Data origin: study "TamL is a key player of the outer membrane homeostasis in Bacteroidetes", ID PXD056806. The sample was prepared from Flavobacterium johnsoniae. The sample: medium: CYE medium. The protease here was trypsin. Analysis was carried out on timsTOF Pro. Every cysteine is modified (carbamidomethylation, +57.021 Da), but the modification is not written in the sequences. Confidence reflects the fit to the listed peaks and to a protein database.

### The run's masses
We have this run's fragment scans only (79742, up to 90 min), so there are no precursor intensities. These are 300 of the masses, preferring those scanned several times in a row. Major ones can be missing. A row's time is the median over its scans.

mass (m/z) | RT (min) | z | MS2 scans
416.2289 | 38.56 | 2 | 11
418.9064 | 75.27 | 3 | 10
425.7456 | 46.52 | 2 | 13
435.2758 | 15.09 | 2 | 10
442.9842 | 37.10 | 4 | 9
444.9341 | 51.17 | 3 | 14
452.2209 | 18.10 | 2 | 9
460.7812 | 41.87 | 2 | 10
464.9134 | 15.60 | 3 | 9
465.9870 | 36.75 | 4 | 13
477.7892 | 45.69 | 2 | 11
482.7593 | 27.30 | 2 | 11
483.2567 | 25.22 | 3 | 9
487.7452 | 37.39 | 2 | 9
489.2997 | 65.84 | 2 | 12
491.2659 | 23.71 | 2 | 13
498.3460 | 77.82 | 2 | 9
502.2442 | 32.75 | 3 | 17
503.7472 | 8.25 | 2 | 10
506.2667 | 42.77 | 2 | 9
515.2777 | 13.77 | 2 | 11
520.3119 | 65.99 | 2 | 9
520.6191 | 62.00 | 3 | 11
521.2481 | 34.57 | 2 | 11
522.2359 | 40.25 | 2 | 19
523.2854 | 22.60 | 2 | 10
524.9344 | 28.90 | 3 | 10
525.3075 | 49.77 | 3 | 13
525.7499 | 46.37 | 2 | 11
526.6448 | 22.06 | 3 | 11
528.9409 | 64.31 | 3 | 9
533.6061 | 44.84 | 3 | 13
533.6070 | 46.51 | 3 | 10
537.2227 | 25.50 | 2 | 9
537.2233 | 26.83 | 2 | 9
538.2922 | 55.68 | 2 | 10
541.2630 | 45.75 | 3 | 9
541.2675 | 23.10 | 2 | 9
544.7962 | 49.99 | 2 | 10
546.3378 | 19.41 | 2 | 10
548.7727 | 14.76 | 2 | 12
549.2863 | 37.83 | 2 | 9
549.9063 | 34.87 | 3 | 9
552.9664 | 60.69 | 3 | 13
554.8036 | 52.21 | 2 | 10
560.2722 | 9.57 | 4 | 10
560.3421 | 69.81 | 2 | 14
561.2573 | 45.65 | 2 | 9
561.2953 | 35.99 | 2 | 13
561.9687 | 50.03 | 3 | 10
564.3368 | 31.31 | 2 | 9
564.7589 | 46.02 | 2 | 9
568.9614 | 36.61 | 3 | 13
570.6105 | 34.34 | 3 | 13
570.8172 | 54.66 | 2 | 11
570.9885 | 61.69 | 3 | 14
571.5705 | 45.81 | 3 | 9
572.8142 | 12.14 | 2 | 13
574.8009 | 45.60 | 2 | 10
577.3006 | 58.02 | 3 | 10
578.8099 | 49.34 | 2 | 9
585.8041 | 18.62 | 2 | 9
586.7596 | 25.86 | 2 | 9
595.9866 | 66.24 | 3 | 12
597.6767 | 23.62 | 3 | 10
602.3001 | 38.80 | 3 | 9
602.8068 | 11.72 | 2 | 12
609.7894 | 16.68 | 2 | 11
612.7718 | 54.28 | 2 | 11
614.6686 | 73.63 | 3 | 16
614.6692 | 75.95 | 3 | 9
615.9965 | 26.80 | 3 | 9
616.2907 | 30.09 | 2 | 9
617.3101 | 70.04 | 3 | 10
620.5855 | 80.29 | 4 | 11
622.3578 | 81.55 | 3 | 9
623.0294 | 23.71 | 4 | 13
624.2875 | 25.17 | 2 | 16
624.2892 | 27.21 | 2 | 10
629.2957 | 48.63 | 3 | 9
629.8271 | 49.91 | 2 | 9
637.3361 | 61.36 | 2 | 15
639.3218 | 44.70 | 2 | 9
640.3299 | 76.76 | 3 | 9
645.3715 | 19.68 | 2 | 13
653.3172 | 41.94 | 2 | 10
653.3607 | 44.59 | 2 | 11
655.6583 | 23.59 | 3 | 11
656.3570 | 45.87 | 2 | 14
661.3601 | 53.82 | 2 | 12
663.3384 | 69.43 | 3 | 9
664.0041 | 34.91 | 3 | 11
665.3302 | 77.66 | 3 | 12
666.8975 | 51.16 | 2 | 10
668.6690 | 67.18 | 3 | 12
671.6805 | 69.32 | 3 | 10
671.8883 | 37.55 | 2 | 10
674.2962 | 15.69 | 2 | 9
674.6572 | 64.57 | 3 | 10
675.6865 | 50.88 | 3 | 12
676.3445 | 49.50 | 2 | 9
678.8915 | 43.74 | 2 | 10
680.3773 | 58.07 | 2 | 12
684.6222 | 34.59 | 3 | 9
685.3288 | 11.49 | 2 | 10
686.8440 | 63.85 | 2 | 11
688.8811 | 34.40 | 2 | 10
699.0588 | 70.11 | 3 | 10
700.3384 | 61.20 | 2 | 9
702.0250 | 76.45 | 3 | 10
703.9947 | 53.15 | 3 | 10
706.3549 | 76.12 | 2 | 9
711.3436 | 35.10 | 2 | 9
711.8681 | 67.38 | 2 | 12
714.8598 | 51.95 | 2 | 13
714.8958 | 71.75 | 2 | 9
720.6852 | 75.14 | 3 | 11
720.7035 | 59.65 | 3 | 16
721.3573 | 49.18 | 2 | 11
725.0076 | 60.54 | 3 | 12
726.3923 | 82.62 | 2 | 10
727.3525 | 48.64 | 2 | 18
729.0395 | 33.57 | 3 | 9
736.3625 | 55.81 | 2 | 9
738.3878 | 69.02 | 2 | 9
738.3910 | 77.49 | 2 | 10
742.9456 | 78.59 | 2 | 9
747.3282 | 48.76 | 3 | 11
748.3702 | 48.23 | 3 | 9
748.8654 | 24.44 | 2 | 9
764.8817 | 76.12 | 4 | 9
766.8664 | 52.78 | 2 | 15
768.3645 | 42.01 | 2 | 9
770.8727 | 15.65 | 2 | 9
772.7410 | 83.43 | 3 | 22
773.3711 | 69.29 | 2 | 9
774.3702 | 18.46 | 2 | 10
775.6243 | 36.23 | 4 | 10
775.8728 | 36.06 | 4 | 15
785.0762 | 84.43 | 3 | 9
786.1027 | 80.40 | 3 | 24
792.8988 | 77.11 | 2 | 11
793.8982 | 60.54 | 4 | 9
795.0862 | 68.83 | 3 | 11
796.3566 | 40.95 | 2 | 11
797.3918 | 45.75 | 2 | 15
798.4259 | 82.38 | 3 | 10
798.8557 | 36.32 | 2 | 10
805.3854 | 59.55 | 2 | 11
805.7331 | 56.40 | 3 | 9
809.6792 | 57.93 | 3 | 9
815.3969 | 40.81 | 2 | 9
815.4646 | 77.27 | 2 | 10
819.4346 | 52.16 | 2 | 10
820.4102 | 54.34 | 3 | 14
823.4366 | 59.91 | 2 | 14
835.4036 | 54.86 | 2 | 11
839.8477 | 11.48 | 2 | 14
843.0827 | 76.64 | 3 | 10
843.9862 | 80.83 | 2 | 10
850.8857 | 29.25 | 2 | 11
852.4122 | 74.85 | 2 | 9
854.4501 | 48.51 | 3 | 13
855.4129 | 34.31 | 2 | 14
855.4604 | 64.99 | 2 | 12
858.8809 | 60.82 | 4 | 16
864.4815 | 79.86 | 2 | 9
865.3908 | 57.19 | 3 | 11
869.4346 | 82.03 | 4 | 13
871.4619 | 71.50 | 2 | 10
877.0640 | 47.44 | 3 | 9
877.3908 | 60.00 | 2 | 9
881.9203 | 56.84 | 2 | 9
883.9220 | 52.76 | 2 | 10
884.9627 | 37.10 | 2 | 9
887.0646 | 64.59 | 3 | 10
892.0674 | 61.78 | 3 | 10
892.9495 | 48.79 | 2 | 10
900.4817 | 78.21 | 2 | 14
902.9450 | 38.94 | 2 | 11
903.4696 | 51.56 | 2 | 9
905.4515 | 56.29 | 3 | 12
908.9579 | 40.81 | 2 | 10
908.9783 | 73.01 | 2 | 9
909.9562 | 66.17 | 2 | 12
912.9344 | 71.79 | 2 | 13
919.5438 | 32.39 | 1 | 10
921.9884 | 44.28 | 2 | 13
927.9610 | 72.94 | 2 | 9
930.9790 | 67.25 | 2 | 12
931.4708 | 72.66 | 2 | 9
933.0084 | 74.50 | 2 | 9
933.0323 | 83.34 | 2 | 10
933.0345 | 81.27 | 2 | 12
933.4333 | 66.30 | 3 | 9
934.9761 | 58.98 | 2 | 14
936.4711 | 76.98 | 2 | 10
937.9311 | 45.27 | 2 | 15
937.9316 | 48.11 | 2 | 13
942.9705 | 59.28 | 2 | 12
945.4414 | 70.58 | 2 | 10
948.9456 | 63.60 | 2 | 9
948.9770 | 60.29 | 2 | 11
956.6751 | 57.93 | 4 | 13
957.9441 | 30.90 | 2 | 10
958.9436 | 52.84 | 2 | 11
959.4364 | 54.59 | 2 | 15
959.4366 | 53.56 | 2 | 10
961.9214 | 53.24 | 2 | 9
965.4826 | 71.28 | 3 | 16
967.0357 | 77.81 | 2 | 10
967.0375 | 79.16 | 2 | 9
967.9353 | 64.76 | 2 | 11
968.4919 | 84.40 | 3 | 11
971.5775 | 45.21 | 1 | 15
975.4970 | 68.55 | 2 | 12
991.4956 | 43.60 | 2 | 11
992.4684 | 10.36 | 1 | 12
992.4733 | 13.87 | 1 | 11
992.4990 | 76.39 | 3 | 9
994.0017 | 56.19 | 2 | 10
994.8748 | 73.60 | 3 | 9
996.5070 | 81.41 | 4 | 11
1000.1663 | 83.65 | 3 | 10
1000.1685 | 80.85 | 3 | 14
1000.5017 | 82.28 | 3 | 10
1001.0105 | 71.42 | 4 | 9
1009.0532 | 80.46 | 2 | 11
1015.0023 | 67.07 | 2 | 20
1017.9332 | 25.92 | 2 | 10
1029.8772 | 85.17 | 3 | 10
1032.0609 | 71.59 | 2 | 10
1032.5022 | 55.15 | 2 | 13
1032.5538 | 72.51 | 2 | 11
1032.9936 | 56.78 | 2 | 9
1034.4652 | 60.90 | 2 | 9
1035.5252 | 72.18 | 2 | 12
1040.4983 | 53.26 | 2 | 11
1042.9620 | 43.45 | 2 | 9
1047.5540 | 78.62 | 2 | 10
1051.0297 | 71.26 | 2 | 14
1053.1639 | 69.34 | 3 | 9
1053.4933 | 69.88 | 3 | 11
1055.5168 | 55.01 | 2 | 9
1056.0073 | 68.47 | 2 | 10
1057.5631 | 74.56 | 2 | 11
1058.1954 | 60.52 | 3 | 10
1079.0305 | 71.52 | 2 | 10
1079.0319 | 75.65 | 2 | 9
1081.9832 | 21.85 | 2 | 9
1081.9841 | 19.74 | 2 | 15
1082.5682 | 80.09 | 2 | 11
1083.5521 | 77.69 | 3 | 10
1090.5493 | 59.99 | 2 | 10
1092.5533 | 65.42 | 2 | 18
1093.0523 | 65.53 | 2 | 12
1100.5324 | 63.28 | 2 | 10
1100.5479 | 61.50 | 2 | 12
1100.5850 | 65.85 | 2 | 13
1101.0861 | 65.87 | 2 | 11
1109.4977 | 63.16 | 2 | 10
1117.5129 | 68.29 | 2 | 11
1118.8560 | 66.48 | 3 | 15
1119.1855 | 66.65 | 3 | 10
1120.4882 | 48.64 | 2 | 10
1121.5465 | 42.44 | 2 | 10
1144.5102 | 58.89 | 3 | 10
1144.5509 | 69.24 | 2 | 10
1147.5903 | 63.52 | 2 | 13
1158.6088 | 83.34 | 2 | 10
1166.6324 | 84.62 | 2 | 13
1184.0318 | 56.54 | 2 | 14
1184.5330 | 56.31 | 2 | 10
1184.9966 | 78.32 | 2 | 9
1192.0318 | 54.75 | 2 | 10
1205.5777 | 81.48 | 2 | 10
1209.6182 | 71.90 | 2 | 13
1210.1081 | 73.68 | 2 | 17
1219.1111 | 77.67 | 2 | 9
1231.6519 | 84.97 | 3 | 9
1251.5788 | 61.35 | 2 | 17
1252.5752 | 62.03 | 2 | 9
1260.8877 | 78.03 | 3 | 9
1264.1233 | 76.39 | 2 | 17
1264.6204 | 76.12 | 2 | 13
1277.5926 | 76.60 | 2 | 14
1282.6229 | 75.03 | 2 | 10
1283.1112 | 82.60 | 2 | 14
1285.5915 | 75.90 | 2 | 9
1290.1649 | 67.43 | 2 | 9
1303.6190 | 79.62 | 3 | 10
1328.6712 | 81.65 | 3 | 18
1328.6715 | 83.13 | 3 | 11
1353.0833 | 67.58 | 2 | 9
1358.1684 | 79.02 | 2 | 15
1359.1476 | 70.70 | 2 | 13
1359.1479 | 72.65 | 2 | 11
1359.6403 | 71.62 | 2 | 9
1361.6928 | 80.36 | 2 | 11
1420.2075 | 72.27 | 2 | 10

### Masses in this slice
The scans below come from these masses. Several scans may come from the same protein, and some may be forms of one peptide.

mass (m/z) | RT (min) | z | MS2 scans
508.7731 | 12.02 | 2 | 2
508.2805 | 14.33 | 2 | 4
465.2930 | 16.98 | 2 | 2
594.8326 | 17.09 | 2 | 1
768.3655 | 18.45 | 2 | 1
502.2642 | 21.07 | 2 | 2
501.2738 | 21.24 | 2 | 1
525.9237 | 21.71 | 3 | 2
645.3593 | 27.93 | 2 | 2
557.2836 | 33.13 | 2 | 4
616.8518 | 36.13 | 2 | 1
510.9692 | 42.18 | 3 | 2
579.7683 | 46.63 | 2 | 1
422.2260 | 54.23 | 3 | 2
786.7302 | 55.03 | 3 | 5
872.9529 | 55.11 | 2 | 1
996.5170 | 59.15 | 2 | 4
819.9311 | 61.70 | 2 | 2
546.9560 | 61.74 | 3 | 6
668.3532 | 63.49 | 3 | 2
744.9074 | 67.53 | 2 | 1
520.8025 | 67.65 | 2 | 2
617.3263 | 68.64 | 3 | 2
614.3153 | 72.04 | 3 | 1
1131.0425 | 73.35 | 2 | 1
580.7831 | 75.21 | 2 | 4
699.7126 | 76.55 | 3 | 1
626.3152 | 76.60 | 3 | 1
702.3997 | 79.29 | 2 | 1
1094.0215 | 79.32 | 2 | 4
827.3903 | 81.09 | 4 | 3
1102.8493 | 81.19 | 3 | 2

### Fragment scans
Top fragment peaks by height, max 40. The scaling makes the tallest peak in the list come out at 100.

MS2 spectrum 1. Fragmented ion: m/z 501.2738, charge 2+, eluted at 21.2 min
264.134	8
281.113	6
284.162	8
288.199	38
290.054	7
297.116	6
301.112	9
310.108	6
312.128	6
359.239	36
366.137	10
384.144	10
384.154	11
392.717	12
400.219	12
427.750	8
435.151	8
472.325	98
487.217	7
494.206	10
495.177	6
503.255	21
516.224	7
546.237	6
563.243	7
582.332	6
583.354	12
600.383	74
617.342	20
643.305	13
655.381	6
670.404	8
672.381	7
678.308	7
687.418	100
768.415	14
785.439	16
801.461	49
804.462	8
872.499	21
Rank 1: EANSQLAIR, probability 99%
Annotation: y2 288.199, b3-H2O 297.116, y3 359.239, b4-H2O 384.154, y7-NH3++ 392.717, SQLA internal 400.219, y8-H2O++ 427.750, y4 472.325, y5-NH3 583.354, y5 600.383, b6 643.305, y6 687.418, y7 801.461, y8 872.499

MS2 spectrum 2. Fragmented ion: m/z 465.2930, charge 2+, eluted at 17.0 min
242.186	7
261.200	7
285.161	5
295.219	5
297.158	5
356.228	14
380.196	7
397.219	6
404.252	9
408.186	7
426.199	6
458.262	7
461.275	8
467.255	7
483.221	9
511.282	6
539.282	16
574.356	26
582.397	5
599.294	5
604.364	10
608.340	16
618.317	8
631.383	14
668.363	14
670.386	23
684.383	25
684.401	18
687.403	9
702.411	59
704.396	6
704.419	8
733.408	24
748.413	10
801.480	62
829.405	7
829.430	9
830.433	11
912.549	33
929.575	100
Rank 1: KVQLSNLK, probability 90%
Annotation: y2-H2O 242.186, b3 356.228, y4 461.275, y5 574.356, b6 670.386, y6-H2O 684.401, y6 702.411, y7 801.480, parent 929.575

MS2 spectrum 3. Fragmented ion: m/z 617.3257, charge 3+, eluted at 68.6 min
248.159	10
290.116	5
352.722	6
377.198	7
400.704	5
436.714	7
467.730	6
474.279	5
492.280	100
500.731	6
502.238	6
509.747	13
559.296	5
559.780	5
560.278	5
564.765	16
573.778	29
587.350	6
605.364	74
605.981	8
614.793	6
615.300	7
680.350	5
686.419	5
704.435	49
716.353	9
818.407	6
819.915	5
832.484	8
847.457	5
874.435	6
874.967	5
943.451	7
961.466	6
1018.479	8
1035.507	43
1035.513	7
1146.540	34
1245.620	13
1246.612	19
Rank 1: YTLINQNNPSLSKTEK, probability 90%
Annotation: y3 377.198, y10++ 559.296, y12++ 680.350, b6-NH3 716.353, b8-H2O 943.451, b8 961.466, y11 1245.620

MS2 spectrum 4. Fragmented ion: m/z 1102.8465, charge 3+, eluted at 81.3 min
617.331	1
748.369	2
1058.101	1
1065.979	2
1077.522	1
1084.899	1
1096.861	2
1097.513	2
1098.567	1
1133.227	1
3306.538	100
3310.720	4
Rank 1: EGFNSEEASEVIHKEIEEATSLEMPMLEK, probability 60%
Annotation: y5 617.331, y6 748.369, y9 1077.522, parent-H2O+++ 1096.861, parent 3306.538

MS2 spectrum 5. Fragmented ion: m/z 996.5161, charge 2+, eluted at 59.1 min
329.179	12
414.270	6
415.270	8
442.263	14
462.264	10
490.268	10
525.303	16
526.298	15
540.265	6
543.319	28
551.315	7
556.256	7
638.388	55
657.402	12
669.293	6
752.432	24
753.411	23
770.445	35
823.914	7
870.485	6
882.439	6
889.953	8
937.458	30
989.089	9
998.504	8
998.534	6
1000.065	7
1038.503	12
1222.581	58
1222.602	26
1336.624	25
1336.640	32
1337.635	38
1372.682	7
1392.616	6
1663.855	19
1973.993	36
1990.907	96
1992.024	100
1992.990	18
Rank 1: TLNLTINPSTSSATETVSR, probability 90%
Annotation: b3 329.179, a4 414.270, b4 442.263, y4 462.264, b5-H2O 525.303, b5 543.319, b6-H2O 638.388, b7-H2O 752.432, b7-NH3 753.411, b7 770.445, y16-NH3++ 823.914, y9 937.458, y10 1038.503, y12 1222.581, y13 1336.640, y13 iso1 1337.635, y16 1663.855, parent 1992.024

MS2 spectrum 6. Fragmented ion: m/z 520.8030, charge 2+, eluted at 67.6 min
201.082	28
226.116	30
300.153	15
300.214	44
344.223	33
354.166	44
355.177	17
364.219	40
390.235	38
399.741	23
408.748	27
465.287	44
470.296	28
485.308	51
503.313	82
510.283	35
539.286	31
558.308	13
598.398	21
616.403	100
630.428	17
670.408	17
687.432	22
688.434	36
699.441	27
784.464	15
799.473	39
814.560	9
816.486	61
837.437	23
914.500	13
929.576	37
Rank 1: [-17.0265]-QLEALLKDK, probability 99%
Annotation: y6++ 344.223, b3 354.166, y3 390.235, y7-H2O++ 399.741, y7++ 408.748, y8++ 465.287, LLKD internal 470.296, y4-H2O 485.308, y4 503.313, y5-H2O 598.398, y5 616.403, y6-NH3 670.408, y6 687.432, y7 816.486, y8 929.576

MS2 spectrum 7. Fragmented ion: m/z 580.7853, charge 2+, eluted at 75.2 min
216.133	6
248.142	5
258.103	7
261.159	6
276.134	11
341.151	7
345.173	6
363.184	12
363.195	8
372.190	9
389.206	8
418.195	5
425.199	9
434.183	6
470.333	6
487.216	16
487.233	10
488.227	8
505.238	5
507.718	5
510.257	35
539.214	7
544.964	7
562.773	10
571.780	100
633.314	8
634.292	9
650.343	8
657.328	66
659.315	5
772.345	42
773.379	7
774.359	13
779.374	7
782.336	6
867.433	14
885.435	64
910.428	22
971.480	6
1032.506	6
Rank 1: QFLDFFESK, probability 99%
Annotation: y2-H2O 216.133, a2 248.142, FL internal 261.159, b2 276.134, y3-H2O 345.173, y3 363.184, b3-NH3 372.190, b4-NH3 487.216, y4 510.257, DFFE internal 539.214, parent-H2O++ 571.780, b5-NH3 634.292, y5 657.328, y6 772.345, y7-H2O 867.433, y7 885.435, y8 1032.506

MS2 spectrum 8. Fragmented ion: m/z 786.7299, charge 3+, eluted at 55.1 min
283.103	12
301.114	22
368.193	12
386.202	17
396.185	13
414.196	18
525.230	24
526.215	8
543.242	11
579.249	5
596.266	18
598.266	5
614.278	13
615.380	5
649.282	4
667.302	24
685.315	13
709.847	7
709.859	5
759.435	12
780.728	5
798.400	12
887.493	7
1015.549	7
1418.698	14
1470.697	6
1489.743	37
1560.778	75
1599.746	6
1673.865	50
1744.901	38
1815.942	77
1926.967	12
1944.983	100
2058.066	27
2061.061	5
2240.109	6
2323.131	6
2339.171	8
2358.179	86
Rank 1: EGNIEAAIAACDKQQGSVANAIK, probability 99%
Annotation: b3-H2O 283.103, b3 301.114, a4 386.202, b4-H2O 396.185, b4 414.196, b5-H2O 525.230, b5-NH3 526.215, b5 543.242, b6-H2O 596.266, b6 614.278, y6 615.380, b7-H2O 667.302, b7 685.315, y13++ 709.859, y8 759.435, parent-H2O+++ 780.728, b8 798.400, y9 887.493, y10 1015.549, y13 1418.698, y14 1489.743, y15 1560.778, b15 1599.746, y16 1673.865, y17 1744.901, y18 1815.942, y19-H2O 1926.967, y19 1944.983, y20 2058.066, parent 2358.179

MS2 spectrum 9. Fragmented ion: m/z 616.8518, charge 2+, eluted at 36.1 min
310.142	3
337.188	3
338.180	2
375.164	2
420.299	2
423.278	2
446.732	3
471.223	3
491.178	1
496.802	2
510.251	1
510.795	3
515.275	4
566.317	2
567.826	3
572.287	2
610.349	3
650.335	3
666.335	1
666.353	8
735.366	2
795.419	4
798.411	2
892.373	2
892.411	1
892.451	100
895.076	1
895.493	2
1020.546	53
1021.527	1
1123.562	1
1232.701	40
Rank 1: no confident match

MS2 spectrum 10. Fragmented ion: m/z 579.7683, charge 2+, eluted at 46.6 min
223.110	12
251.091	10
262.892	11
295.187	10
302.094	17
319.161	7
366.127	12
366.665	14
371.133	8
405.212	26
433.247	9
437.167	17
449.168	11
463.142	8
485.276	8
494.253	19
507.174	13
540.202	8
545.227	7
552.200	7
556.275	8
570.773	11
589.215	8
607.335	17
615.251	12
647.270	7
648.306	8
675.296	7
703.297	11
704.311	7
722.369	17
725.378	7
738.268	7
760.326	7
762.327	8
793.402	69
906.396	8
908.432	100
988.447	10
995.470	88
Rank 1: YSDADLAEFK, probability 99%
Annotation: a2 223.110, DAD internal 302.094, b3 366.127, y3-H2O 405.212, b4 437.167, y4 494.253, b5 552.200, parent-H2O++ 570.773, y5 607.335, b6-H2O 647.270, y6 722.369, y7 793.402, y8 908.432, y9 995.470

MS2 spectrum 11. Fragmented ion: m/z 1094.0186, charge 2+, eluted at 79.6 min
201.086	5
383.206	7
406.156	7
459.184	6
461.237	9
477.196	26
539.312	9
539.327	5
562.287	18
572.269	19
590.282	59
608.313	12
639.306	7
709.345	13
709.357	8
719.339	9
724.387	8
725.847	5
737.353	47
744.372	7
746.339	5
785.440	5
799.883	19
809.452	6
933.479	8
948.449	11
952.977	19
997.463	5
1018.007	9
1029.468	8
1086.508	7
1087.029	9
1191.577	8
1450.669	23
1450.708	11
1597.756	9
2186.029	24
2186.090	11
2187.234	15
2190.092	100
Rank 1: EFEALFPYEINENPFAEK, probability 90%
Annotation: b3 406.156, b4-H2O 459.184, FEAL internal 461.237, b4 477.196, a5 562.287, b5-H2O 572.269, b5 590.282, a6 709.357, b6-H2O 719.339, y12++ 725.847, b6 737.353, PYEINE internal 746.339, y8 948.449, b8 997.463, y12 1450.669, y13 1597.756

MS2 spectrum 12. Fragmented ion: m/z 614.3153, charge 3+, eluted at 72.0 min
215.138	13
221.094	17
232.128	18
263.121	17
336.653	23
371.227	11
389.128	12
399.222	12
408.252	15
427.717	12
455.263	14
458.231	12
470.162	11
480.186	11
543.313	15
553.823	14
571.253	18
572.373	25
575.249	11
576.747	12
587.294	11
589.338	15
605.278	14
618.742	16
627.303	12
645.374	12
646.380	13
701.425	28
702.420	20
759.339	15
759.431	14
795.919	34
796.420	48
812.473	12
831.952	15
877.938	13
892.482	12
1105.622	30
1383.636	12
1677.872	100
Rank 1: YSDADLAEFKEIIQAK, probability 90%
Annotation: KEI internal 371.227, SDAD internal 389.128, y5 572.373, y11++ 645.374, y6 701.425, y14++ 795.919, y14++ iso1 796.420, y9 1105.622, y15 1677.872

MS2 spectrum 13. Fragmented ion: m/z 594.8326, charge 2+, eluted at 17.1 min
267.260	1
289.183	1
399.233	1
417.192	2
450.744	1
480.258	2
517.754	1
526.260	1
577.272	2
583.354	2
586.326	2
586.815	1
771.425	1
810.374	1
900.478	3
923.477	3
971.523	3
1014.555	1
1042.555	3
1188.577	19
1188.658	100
Rank 1: RIEAITSEAAK, probability 90%
Annotation: y3 289.183, b3 399.233, b8++ 450.744, b5 583.354, parent-NH3++ 586.326, b7 771.425, b8 900.478, b9 971.523, y10-H2O 1014.555, b10 1042.555, parent 1188.658

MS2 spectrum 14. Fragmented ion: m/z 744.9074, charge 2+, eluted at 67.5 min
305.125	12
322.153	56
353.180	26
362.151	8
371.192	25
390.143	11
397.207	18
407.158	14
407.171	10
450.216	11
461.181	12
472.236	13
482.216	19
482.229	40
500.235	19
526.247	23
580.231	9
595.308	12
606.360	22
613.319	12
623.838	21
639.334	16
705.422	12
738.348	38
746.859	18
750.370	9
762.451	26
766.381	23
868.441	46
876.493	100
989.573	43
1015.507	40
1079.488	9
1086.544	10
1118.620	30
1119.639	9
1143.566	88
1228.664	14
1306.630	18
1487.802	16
Rank 1: ELQEINGVQFLAK, probability 99%
Annotation: b3-H2O 353.180, b3 371.192, a4 472.236, b4-H2O 482.229, b4 500.235, b5-H2O 595.308, y5 606.360, b5 613.319, y11++ 623.838, y6 705.422, y7 762.451, y8 876.493, y9 989.573, y10 1118.620, y11-H2O 1228.664

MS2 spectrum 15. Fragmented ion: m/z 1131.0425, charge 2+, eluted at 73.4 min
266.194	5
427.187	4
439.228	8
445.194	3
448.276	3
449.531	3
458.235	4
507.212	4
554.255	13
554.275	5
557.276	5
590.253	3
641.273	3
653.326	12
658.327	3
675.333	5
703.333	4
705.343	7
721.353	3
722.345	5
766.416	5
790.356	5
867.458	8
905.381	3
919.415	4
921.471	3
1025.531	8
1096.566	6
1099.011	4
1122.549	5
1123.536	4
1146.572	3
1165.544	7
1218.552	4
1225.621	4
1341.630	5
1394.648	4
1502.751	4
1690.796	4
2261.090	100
Rank 1: IDDLTYSIDEAGTTIVN[+0.9840]TYR, probability 90%
Annotation: y3 439.228, DDLT internal 445.194, y4 554.255, y5 653.326, b6-H2O 703.333, b6 721.353, y6 766.416, b7-H2O 790.356, y7 867.458, b8 921.471, y9 1025.531, y10 1096.566, parent-NH3++ 1122.549, b10 1165.544, b11-H2O 1218.552, y11 1225.621, b13 1394.648, parent 2261.090

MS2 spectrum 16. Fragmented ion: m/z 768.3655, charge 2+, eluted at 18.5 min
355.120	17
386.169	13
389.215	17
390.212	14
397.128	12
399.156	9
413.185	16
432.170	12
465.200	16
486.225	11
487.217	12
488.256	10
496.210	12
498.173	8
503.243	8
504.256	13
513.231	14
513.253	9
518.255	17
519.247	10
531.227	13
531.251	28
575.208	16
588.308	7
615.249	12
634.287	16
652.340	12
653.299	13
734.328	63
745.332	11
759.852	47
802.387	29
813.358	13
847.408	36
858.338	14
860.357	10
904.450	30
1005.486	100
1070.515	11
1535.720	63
Rank 1: TTNDVTGISEEQNK, probability 99%
Annotation: y3 389.215, b4 432.170, y9++ 503.243, b5-H2O 513.231, y4 518.255, b5 531.251, y6 734.328, parent-NH3++ 759.852, b8 802.387, y7 847.408, y8 904.450, y9 1005.486, parent 1535.720

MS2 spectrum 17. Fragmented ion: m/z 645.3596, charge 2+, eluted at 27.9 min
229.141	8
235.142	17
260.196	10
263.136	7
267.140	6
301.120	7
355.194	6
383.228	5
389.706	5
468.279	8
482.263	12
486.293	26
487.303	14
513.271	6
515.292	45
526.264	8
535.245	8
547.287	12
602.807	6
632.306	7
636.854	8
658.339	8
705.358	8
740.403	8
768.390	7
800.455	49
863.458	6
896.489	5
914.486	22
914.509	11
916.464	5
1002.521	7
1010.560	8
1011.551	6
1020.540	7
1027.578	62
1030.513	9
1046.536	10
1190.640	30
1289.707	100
Rank 1: VYLNGEKPEIK, probability 99%
Annotation: a2 235.142, y2 260.196, b2 263.136, EKP internal 355.194, y4-H2O 468.279, y4 486.293, b5 547.287, parent-NH3++ 636.854, y7 800.455, y8-H2O 896.489, y8 914.486, a9 1002.521, y9-NH3 1010.560, y9 1027.578, b9 1030.513, y10 1190.640, parent 1289.707

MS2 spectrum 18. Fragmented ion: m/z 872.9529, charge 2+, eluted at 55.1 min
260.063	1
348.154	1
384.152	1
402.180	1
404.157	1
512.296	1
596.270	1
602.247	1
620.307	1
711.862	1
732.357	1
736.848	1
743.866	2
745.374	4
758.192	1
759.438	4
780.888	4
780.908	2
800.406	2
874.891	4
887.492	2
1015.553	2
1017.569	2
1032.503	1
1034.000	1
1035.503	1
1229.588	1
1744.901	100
Against scan 8, the neutral mass is about 613.28 Da lighter. Recurring here: that scan's y8, y9 and y10.
Rank 1: AIAACDKQQGSVANAIK, probability 90%
Annotation: y14-NH3++ 736.848, y14++ 745.374, y8 759.438, y15++ 780.888, y9 887.492, y10 1015.553, b12 1229.588, parent 1744.901

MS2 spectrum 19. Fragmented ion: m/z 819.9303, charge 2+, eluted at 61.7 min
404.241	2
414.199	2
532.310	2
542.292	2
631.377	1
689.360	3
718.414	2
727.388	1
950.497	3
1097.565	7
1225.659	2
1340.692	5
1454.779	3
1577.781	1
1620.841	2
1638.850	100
Rank 1: ANLDKFMTSVQGSIK, probability 99%
Annotation: b4 414.199, y5 532.310, b5 542.292, y6 631.377, b6 689.360, y7 718.414, y13++ 727.388, y9 950.497, y10 1097.565, y11 1225.659, y12 1340.692, parent 1638.850

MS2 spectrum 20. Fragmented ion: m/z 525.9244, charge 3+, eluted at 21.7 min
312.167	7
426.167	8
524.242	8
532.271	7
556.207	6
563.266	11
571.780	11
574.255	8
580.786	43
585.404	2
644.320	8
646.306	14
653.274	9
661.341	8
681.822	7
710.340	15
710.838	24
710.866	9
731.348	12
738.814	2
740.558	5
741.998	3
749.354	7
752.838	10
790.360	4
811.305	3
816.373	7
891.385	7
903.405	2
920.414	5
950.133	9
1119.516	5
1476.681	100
Rank 1: VGGAMIQEEADSGRR, probability 99%
Annotation: y9++ 524.242, y10-H2O++ 571.780, y10++ 580.786, y6-NH3 644.320, y11++ 646.306, y6 661.341, y12++ 681.822, y13++ 710.340, y13++ iso1 710.838, y14 1476.681

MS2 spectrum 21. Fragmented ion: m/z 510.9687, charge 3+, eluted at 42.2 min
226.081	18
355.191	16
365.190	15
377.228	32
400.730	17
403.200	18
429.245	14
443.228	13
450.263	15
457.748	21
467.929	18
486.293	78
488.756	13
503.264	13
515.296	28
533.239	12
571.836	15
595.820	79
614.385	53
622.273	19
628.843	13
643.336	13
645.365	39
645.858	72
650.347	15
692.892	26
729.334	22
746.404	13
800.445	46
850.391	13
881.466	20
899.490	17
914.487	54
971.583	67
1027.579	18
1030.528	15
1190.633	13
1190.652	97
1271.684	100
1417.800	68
Against scan 17, the neutral mass is about 241.18 Da heavier. Shared peaks include scan 17's y4, y7, y8, y9 and y10. Shifted by that mass: scan 17's b9 to 1271.684 (b11 here).
Rank 1: IKVYLNGEKPEIK, probability 99%
Annotation: y7++ 400.730, y8++ 457.748, y4 486.293, b10++ 571.836, y10++ 595.820, y5 614.385, y11++ 645.365, b12++ 692.892, y7 800.445, b8-H2O 899.490, y8 914.487, y9 1027.579, y10 1190.633, b11 1271.684, y12 1417.800

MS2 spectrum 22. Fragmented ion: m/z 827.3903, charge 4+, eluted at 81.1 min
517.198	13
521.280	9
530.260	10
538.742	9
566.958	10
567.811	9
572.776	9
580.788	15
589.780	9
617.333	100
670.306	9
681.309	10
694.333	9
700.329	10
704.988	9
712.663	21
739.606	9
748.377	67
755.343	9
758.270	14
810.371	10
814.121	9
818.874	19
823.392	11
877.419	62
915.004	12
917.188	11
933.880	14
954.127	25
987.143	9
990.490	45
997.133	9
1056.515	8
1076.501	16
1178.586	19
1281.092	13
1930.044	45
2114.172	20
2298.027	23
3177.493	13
Rank 1: EGFNSEEASEVIHKEIEEATSLEMPMLEK, probability 60%
Annotation: b5-H2O 517.198, y9-H2O++ 530.260, y10-H2O++ 580.788, y5 617.333, y12-NH3++ 681.309, y6 748.377, y7 877.419, y8 990.490, y10 1178.586, y28 3177.493

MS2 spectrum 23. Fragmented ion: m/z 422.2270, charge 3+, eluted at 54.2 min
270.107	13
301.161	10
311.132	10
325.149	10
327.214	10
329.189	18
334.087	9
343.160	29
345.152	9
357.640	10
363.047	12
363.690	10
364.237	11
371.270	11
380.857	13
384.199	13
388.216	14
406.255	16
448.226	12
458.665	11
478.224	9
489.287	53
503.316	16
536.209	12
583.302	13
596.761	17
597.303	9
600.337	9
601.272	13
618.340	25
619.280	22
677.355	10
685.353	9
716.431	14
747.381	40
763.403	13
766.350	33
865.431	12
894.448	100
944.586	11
Rank 1: IASVFEEWRK, probability 90%
Annotation: y4-NH3++ 301.161, y3 489.287, y4-H2O 600.337, EEWR internal 601.272, y4 618.340, y5 747.381, y6 894.448

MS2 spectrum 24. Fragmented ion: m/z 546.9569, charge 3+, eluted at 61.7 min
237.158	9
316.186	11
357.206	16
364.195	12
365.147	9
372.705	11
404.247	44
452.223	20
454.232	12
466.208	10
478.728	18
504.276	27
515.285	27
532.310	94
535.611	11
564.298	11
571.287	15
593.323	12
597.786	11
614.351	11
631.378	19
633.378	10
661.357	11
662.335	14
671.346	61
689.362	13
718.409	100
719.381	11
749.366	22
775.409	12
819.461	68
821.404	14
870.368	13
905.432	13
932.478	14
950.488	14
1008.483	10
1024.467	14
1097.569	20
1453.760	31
Same neutral mass as scan 19, at another charge and at about the same time. The peaks in common include that scan's b6, y5, y6, y7, y9 and y10.
Rank 1: ANLDKFMTSVQGSIK, probability 99%
Annotation: y4 404.247, b8-H2O++ 452.223, y5-NH3 515.285, y5 532.310, y6-NH3 614.351, y6 631.378, y12-NH3++ 662.335, b6-H2O 671.346, b6 689.362, y7 718.409, y14-H2O++ 775.409, y8 819.461, y9-H2O 932.478, y9 950.488, b9 1008.483, y10 1097.569, y13 1453.760

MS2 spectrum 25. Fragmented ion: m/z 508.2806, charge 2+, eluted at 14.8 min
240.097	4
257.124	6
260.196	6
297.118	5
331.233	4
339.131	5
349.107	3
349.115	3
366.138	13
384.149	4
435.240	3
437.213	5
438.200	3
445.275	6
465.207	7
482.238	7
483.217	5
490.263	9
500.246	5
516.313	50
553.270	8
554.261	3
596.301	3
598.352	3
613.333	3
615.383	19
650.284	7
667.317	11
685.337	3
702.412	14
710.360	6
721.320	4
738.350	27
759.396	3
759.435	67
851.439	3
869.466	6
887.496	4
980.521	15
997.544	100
Relative to scan 18, the neutral mass is about 729.34 Da lighter. Recurring here: that scan's y8 and y9. Shifted by that mass: scan 18's b12 to 500.246 (b5 here).
Rank 1: QQGSVANAIK, probability 99%
Annotation: b2-NH3 240.097, b2 257.124, y2 260.196, b3-NH3 297.118, y3 331.233, b4-NH3 384.149, y9-H2O++ 435.240, y4 445.275, b5-H2O 482.238, b5-NH3 483.217, b5 500.246, y5 516.313, b6-H2O 553.270, b6-NH3 554.261, y6-NH3 598.352, y6 615.383, b7-H2O 667.317, y7 702.412, b8-H2O 738.350, y8 759.435, b9-H2O 851.439, y9 887.496

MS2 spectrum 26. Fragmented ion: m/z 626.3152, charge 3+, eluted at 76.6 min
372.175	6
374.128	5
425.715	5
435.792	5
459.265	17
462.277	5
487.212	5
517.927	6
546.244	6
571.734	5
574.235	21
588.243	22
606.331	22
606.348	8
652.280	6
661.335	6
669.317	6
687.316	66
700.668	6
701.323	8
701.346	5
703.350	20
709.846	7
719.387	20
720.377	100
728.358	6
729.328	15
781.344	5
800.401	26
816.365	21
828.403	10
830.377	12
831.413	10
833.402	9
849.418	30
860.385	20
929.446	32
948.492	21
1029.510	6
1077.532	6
Rank 1: VTDEELLEVENFVNAR, probability 99%
Annotation: EEL internal 372.175, y4 459.265, b5 574.235, y5 606.331, b6-H2O 669.317, b6 687.316, y6-NH3 703.350, y6 720.377, b7 800.401, y7-H2O 831.413, y7 849.418, b8 929.446, y8 948.492, y9 1077.532

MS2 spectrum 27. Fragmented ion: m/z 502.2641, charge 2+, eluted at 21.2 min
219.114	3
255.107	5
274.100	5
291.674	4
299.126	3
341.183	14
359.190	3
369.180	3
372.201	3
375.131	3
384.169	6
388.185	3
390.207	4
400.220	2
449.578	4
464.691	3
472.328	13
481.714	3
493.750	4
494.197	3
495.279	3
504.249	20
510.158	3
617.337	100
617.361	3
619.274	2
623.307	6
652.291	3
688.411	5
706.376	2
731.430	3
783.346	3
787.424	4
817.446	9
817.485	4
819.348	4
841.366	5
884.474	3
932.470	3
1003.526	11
Rank 1: ADSIINASGR, probability 99%
Annotation: b3 274.100, y4 390.207, y8-H2O++ 400.220, parent-NH3++ 493.750, y5 504.249, y6 617.337, y8 817.446, y9 932.470

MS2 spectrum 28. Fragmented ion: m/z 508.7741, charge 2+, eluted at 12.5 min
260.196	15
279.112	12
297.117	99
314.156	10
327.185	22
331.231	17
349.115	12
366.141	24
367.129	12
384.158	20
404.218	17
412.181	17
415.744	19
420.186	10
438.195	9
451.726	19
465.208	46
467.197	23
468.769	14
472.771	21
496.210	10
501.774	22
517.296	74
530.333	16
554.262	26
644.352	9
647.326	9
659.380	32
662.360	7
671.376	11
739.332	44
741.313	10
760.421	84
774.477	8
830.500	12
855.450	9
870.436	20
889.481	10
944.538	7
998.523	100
Compared with scan 25, the neutral mass is about 0.99 Da heavier. The peaks in common include that scan's y2 and y3. Shifted by that mass: scan 25's y5 to 517.296, y8 to 760.421.
Rank 1: QQGSVAN[+0.9840]AIK, probability 95%
Annotation: y2 260.196, b3-NH3 297.117, y3 331.231, b4-NH3 384.158, y5 517.296, b6-NH3 554.262, b8-H2O 739.332, y8 760.421, b9 870.436

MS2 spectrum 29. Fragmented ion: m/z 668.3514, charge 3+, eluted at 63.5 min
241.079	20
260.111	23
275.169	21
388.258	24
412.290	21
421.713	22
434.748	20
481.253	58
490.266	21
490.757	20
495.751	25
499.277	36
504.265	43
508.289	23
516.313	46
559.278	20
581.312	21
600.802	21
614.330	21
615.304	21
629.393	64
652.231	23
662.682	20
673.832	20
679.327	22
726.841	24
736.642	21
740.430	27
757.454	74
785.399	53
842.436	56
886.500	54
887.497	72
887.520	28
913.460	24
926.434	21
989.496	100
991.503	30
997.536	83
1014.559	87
Rank 1: GLKLDEEGFQEQLQLQK, probability 99%
Annotation: y2 275.169, y3 388.258, b4 412.290, b8++ 421.713, y7-H2O++ 434.748, y8-NH3++ 499.277, y4 516.313, b10++ 559.278, y9++ 581.312, y5 629.393, parent-NH3+++ 662.682, b12-NH3++ 679.327, y6-NH3 740.430, y6 757.454, b7 785.399, b8 842.436, y7 886.500, b9 989.496, y8-NH3 997.536, y8 1014.559

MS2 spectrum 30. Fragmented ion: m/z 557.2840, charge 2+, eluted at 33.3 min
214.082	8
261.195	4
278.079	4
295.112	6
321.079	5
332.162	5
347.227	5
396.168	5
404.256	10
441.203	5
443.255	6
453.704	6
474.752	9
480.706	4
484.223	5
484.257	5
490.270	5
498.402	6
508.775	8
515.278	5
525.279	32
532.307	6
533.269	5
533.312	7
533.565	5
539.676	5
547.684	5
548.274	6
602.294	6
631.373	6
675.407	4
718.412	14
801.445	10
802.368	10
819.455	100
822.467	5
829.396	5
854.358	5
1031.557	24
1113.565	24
Relative to scan 19, the neutral mass is about 525.29 Da lighter. The peaks in common include scan 19's y5, y6 and y7.
Rank 1: FM[+15.9949]TSVQGSIK, probability 99%
Annotation: b2 295.112, b3-CH4SO 332.162, y3 347.227, y4 404.256, y9-H2O++ 474.752, y5-NH3 515.278, y5 532.307, parent-H2O++ 548.274, y6 631.373, y7 718.412, y8-H2O 801.445, y8 819.455, b8 854.358, parent 1113.565

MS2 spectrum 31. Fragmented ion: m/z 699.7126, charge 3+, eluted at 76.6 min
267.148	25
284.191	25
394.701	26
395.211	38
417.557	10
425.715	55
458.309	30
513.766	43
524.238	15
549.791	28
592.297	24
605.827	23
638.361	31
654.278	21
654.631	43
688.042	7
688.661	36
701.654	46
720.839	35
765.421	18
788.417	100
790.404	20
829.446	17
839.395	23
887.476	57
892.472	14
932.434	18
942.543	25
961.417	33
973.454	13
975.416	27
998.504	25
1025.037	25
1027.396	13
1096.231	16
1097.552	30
Rank 1: VGYHDLIIDALVPNSIETK, probability 60%
Annotation: b9++ 513.766, b11++ 605.827, y7 788.417, y8 887.476, b10 1097.552

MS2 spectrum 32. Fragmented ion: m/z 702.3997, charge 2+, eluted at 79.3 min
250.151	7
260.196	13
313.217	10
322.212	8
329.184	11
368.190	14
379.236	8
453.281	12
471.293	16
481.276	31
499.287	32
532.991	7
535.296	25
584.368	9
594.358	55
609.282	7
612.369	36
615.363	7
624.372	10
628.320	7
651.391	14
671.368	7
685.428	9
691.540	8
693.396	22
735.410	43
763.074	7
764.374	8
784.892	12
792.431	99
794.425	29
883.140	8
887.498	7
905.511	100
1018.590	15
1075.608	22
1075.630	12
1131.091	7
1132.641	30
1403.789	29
Rank 1: GTLGGLLGTVSGMIK, probability 99%
Annotation: y2 260.196, b4 329.184, b5-H2O 368.190, a6 471.293, b6-H2O 481.276, b6 499.287, y5 535.296, b7-H2O 594.358, b7 612.369, b8-H2O 651.391, parent-H2O++ 693.396, y7 735.410, y8 792.431, y9-H2O 887.498, y9 905.511, y10 1018.590, y11 1075.608, y12 1132.641, parent 1403.789

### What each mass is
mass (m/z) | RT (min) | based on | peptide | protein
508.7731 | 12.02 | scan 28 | QQGSVAN[+0.9840]AIK | Outer membrane transport energization protein ExbB (A0A1M5T6X2)
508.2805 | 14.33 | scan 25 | QQGSVANAIK | Outer membrane transport energization protein ExbB (A0A1M5T6X2)
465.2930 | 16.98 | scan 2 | KVQLSNLK | -
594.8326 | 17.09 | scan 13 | RIEAITSEAAK | alaS
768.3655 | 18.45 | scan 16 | TTNDVTGISEEQNK | alaS
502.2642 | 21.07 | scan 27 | ADSIINASGR | hutI
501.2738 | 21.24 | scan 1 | EANSQLAIR | Transcriptional regulator, TraR/DksA family (A0A1M5S3S5)
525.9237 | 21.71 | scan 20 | VGGAMIQEEADSGRR | Alpha-2-macroglobulin domain protein (A5FMW7)
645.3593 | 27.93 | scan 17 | VYLNGEKPEIK | nuoC
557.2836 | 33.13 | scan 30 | FM[+15.9949]TSVQGSIK | Outer membrane transport energization protein ExbB (A0A1M5T6X2)
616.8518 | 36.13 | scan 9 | not assigned | -
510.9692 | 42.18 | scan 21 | IKVYLNGEKPEIK | nuoC
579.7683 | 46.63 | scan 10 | YSDADLAEFK | Transcriptional regulator, TraR/DksA family (A0A1M5S3S5)
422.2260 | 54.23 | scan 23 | IASVFEEWRK | Alpha-2-macroglobulin domain protein (A5FMW7)
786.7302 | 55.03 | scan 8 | EGNIEAAIAACDKQQGSVANAIK | Outer membrane transport energization protein ExbB (A0A1M5T6X2)
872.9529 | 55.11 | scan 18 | AIAACDKQQGSVANAIK | Outer membrane transport energization protein ExbB (A0A1M5T6X2)
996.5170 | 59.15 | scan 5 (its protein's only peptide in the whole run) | TLNLTINPSTSSATETVSR | Conserved repeat domain protein (A5FGF2) (rests on one peptide)
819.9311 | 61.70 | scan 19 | ANLDKFMTSVQGSIK | Outer membrane transport energization protein ExbB (A0A1M5T6X2)
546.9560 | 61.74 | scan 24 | ANLDKFMTSVQGSIK | Outer membrane transport energization protein ExbB (A0A1M5T6X2)
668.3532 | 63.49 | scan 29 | GLKLDEEGFQEQLQLQK | alaS
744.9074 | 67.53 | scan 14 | ELQEINGVQFLAK | alaS
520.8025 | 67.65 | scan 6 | [-17.0265]-QLEALLKDK | alaS
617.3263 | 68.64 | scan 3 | YTLINQNNPSLSKTEK | Outer membrane protein beta-barrel domain-containing protein (A5FGC5)
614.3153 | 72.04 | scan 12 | YSDADLAEFKEIIQAK | Transcriptional regulator, TraR/DksA family (A0A1M5S3S5)
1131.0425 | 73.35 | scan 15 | IDDLTYSIDEAGTTIVN[+0.9840]TYR | Outer membrane transport energization protein ExbB (A0A1M5T6X2)
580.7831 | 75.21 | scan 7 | QFLDFFESK | alaS
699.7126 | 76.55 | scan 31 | VGYHDLIIDALVPNSIETK (uncertain) | Alpha-2-macroglobulin domain protein (A5FMW7), if the peptide is right
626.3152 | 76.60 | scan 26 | VTDEELLEVENFVNAR | alaS
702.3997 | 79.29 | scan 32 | GTLGGLLGTVSGMIK | Outer membrane transport energization protein ExbB (A0A1M5T6X2)
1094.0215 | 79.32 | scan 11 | EFEALFPYEINENPFAEK | Alpha-2-macroglobulin domain protein (A5FMW7)
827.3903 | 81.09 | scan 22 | EGFNSEEASEVIHKEIEEATSLEMPMLEK (uncertain) | Outer membrane transport energization protein ExbB (A0A1M5T6X2), if the peptide is right
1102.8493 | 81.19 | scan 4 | EGFNSEEASEVIHKEIEEATSLEMPMLEK (uncertain) | Outer membrane transport energization protein ExbB (A0A1M5T6X2), if the peptide is right

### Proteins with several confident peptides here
- Scans 1, 10 and 12: 3 peptides of Transcriptional regulator, TraR/DksA family (SAMN05444388_109111, A0A1M5S3S5). These scans cover residues 8-23 and 66-74 of its 126 residues.
- Scans 6, 7, 13, 14, 16, 26 and 29: 7 peptides of Alanine--tRNA ligase (alaS, A5FIP9). These scans cover residues 9-17, 274-287, 429-445, 611-626, 701-711, 751-759 and 770-782 of its 879 residues.
- Scans 8, 15, 18, 19, 24, 25, 28, 30 and 32: 7 peptides of Outer membrane transport energization protein ExbB (SAMN05444388_11113, A0A1M5T6X2). These scans cover residues 96-133, 185-199 and 247-266 of its 274 residues. Scans 4 and 22 may belong here too.
- Scans 11, 20 and 23: 3 peptides of Alpha-2-macroglobulin domain protein (Fjoh_0415, A5FMW7). These scans cover residues 886-903, 1190-1204 and 1564-1573 of its 2084 residues. Scan 31 may belong here too.
- Scans 17 and 21: 2 peptides of NADH-quinone oxidoreductase subunit C (nuoC, A0A1M5H5C4). These scans cover residues 91-103 of its 173 residues.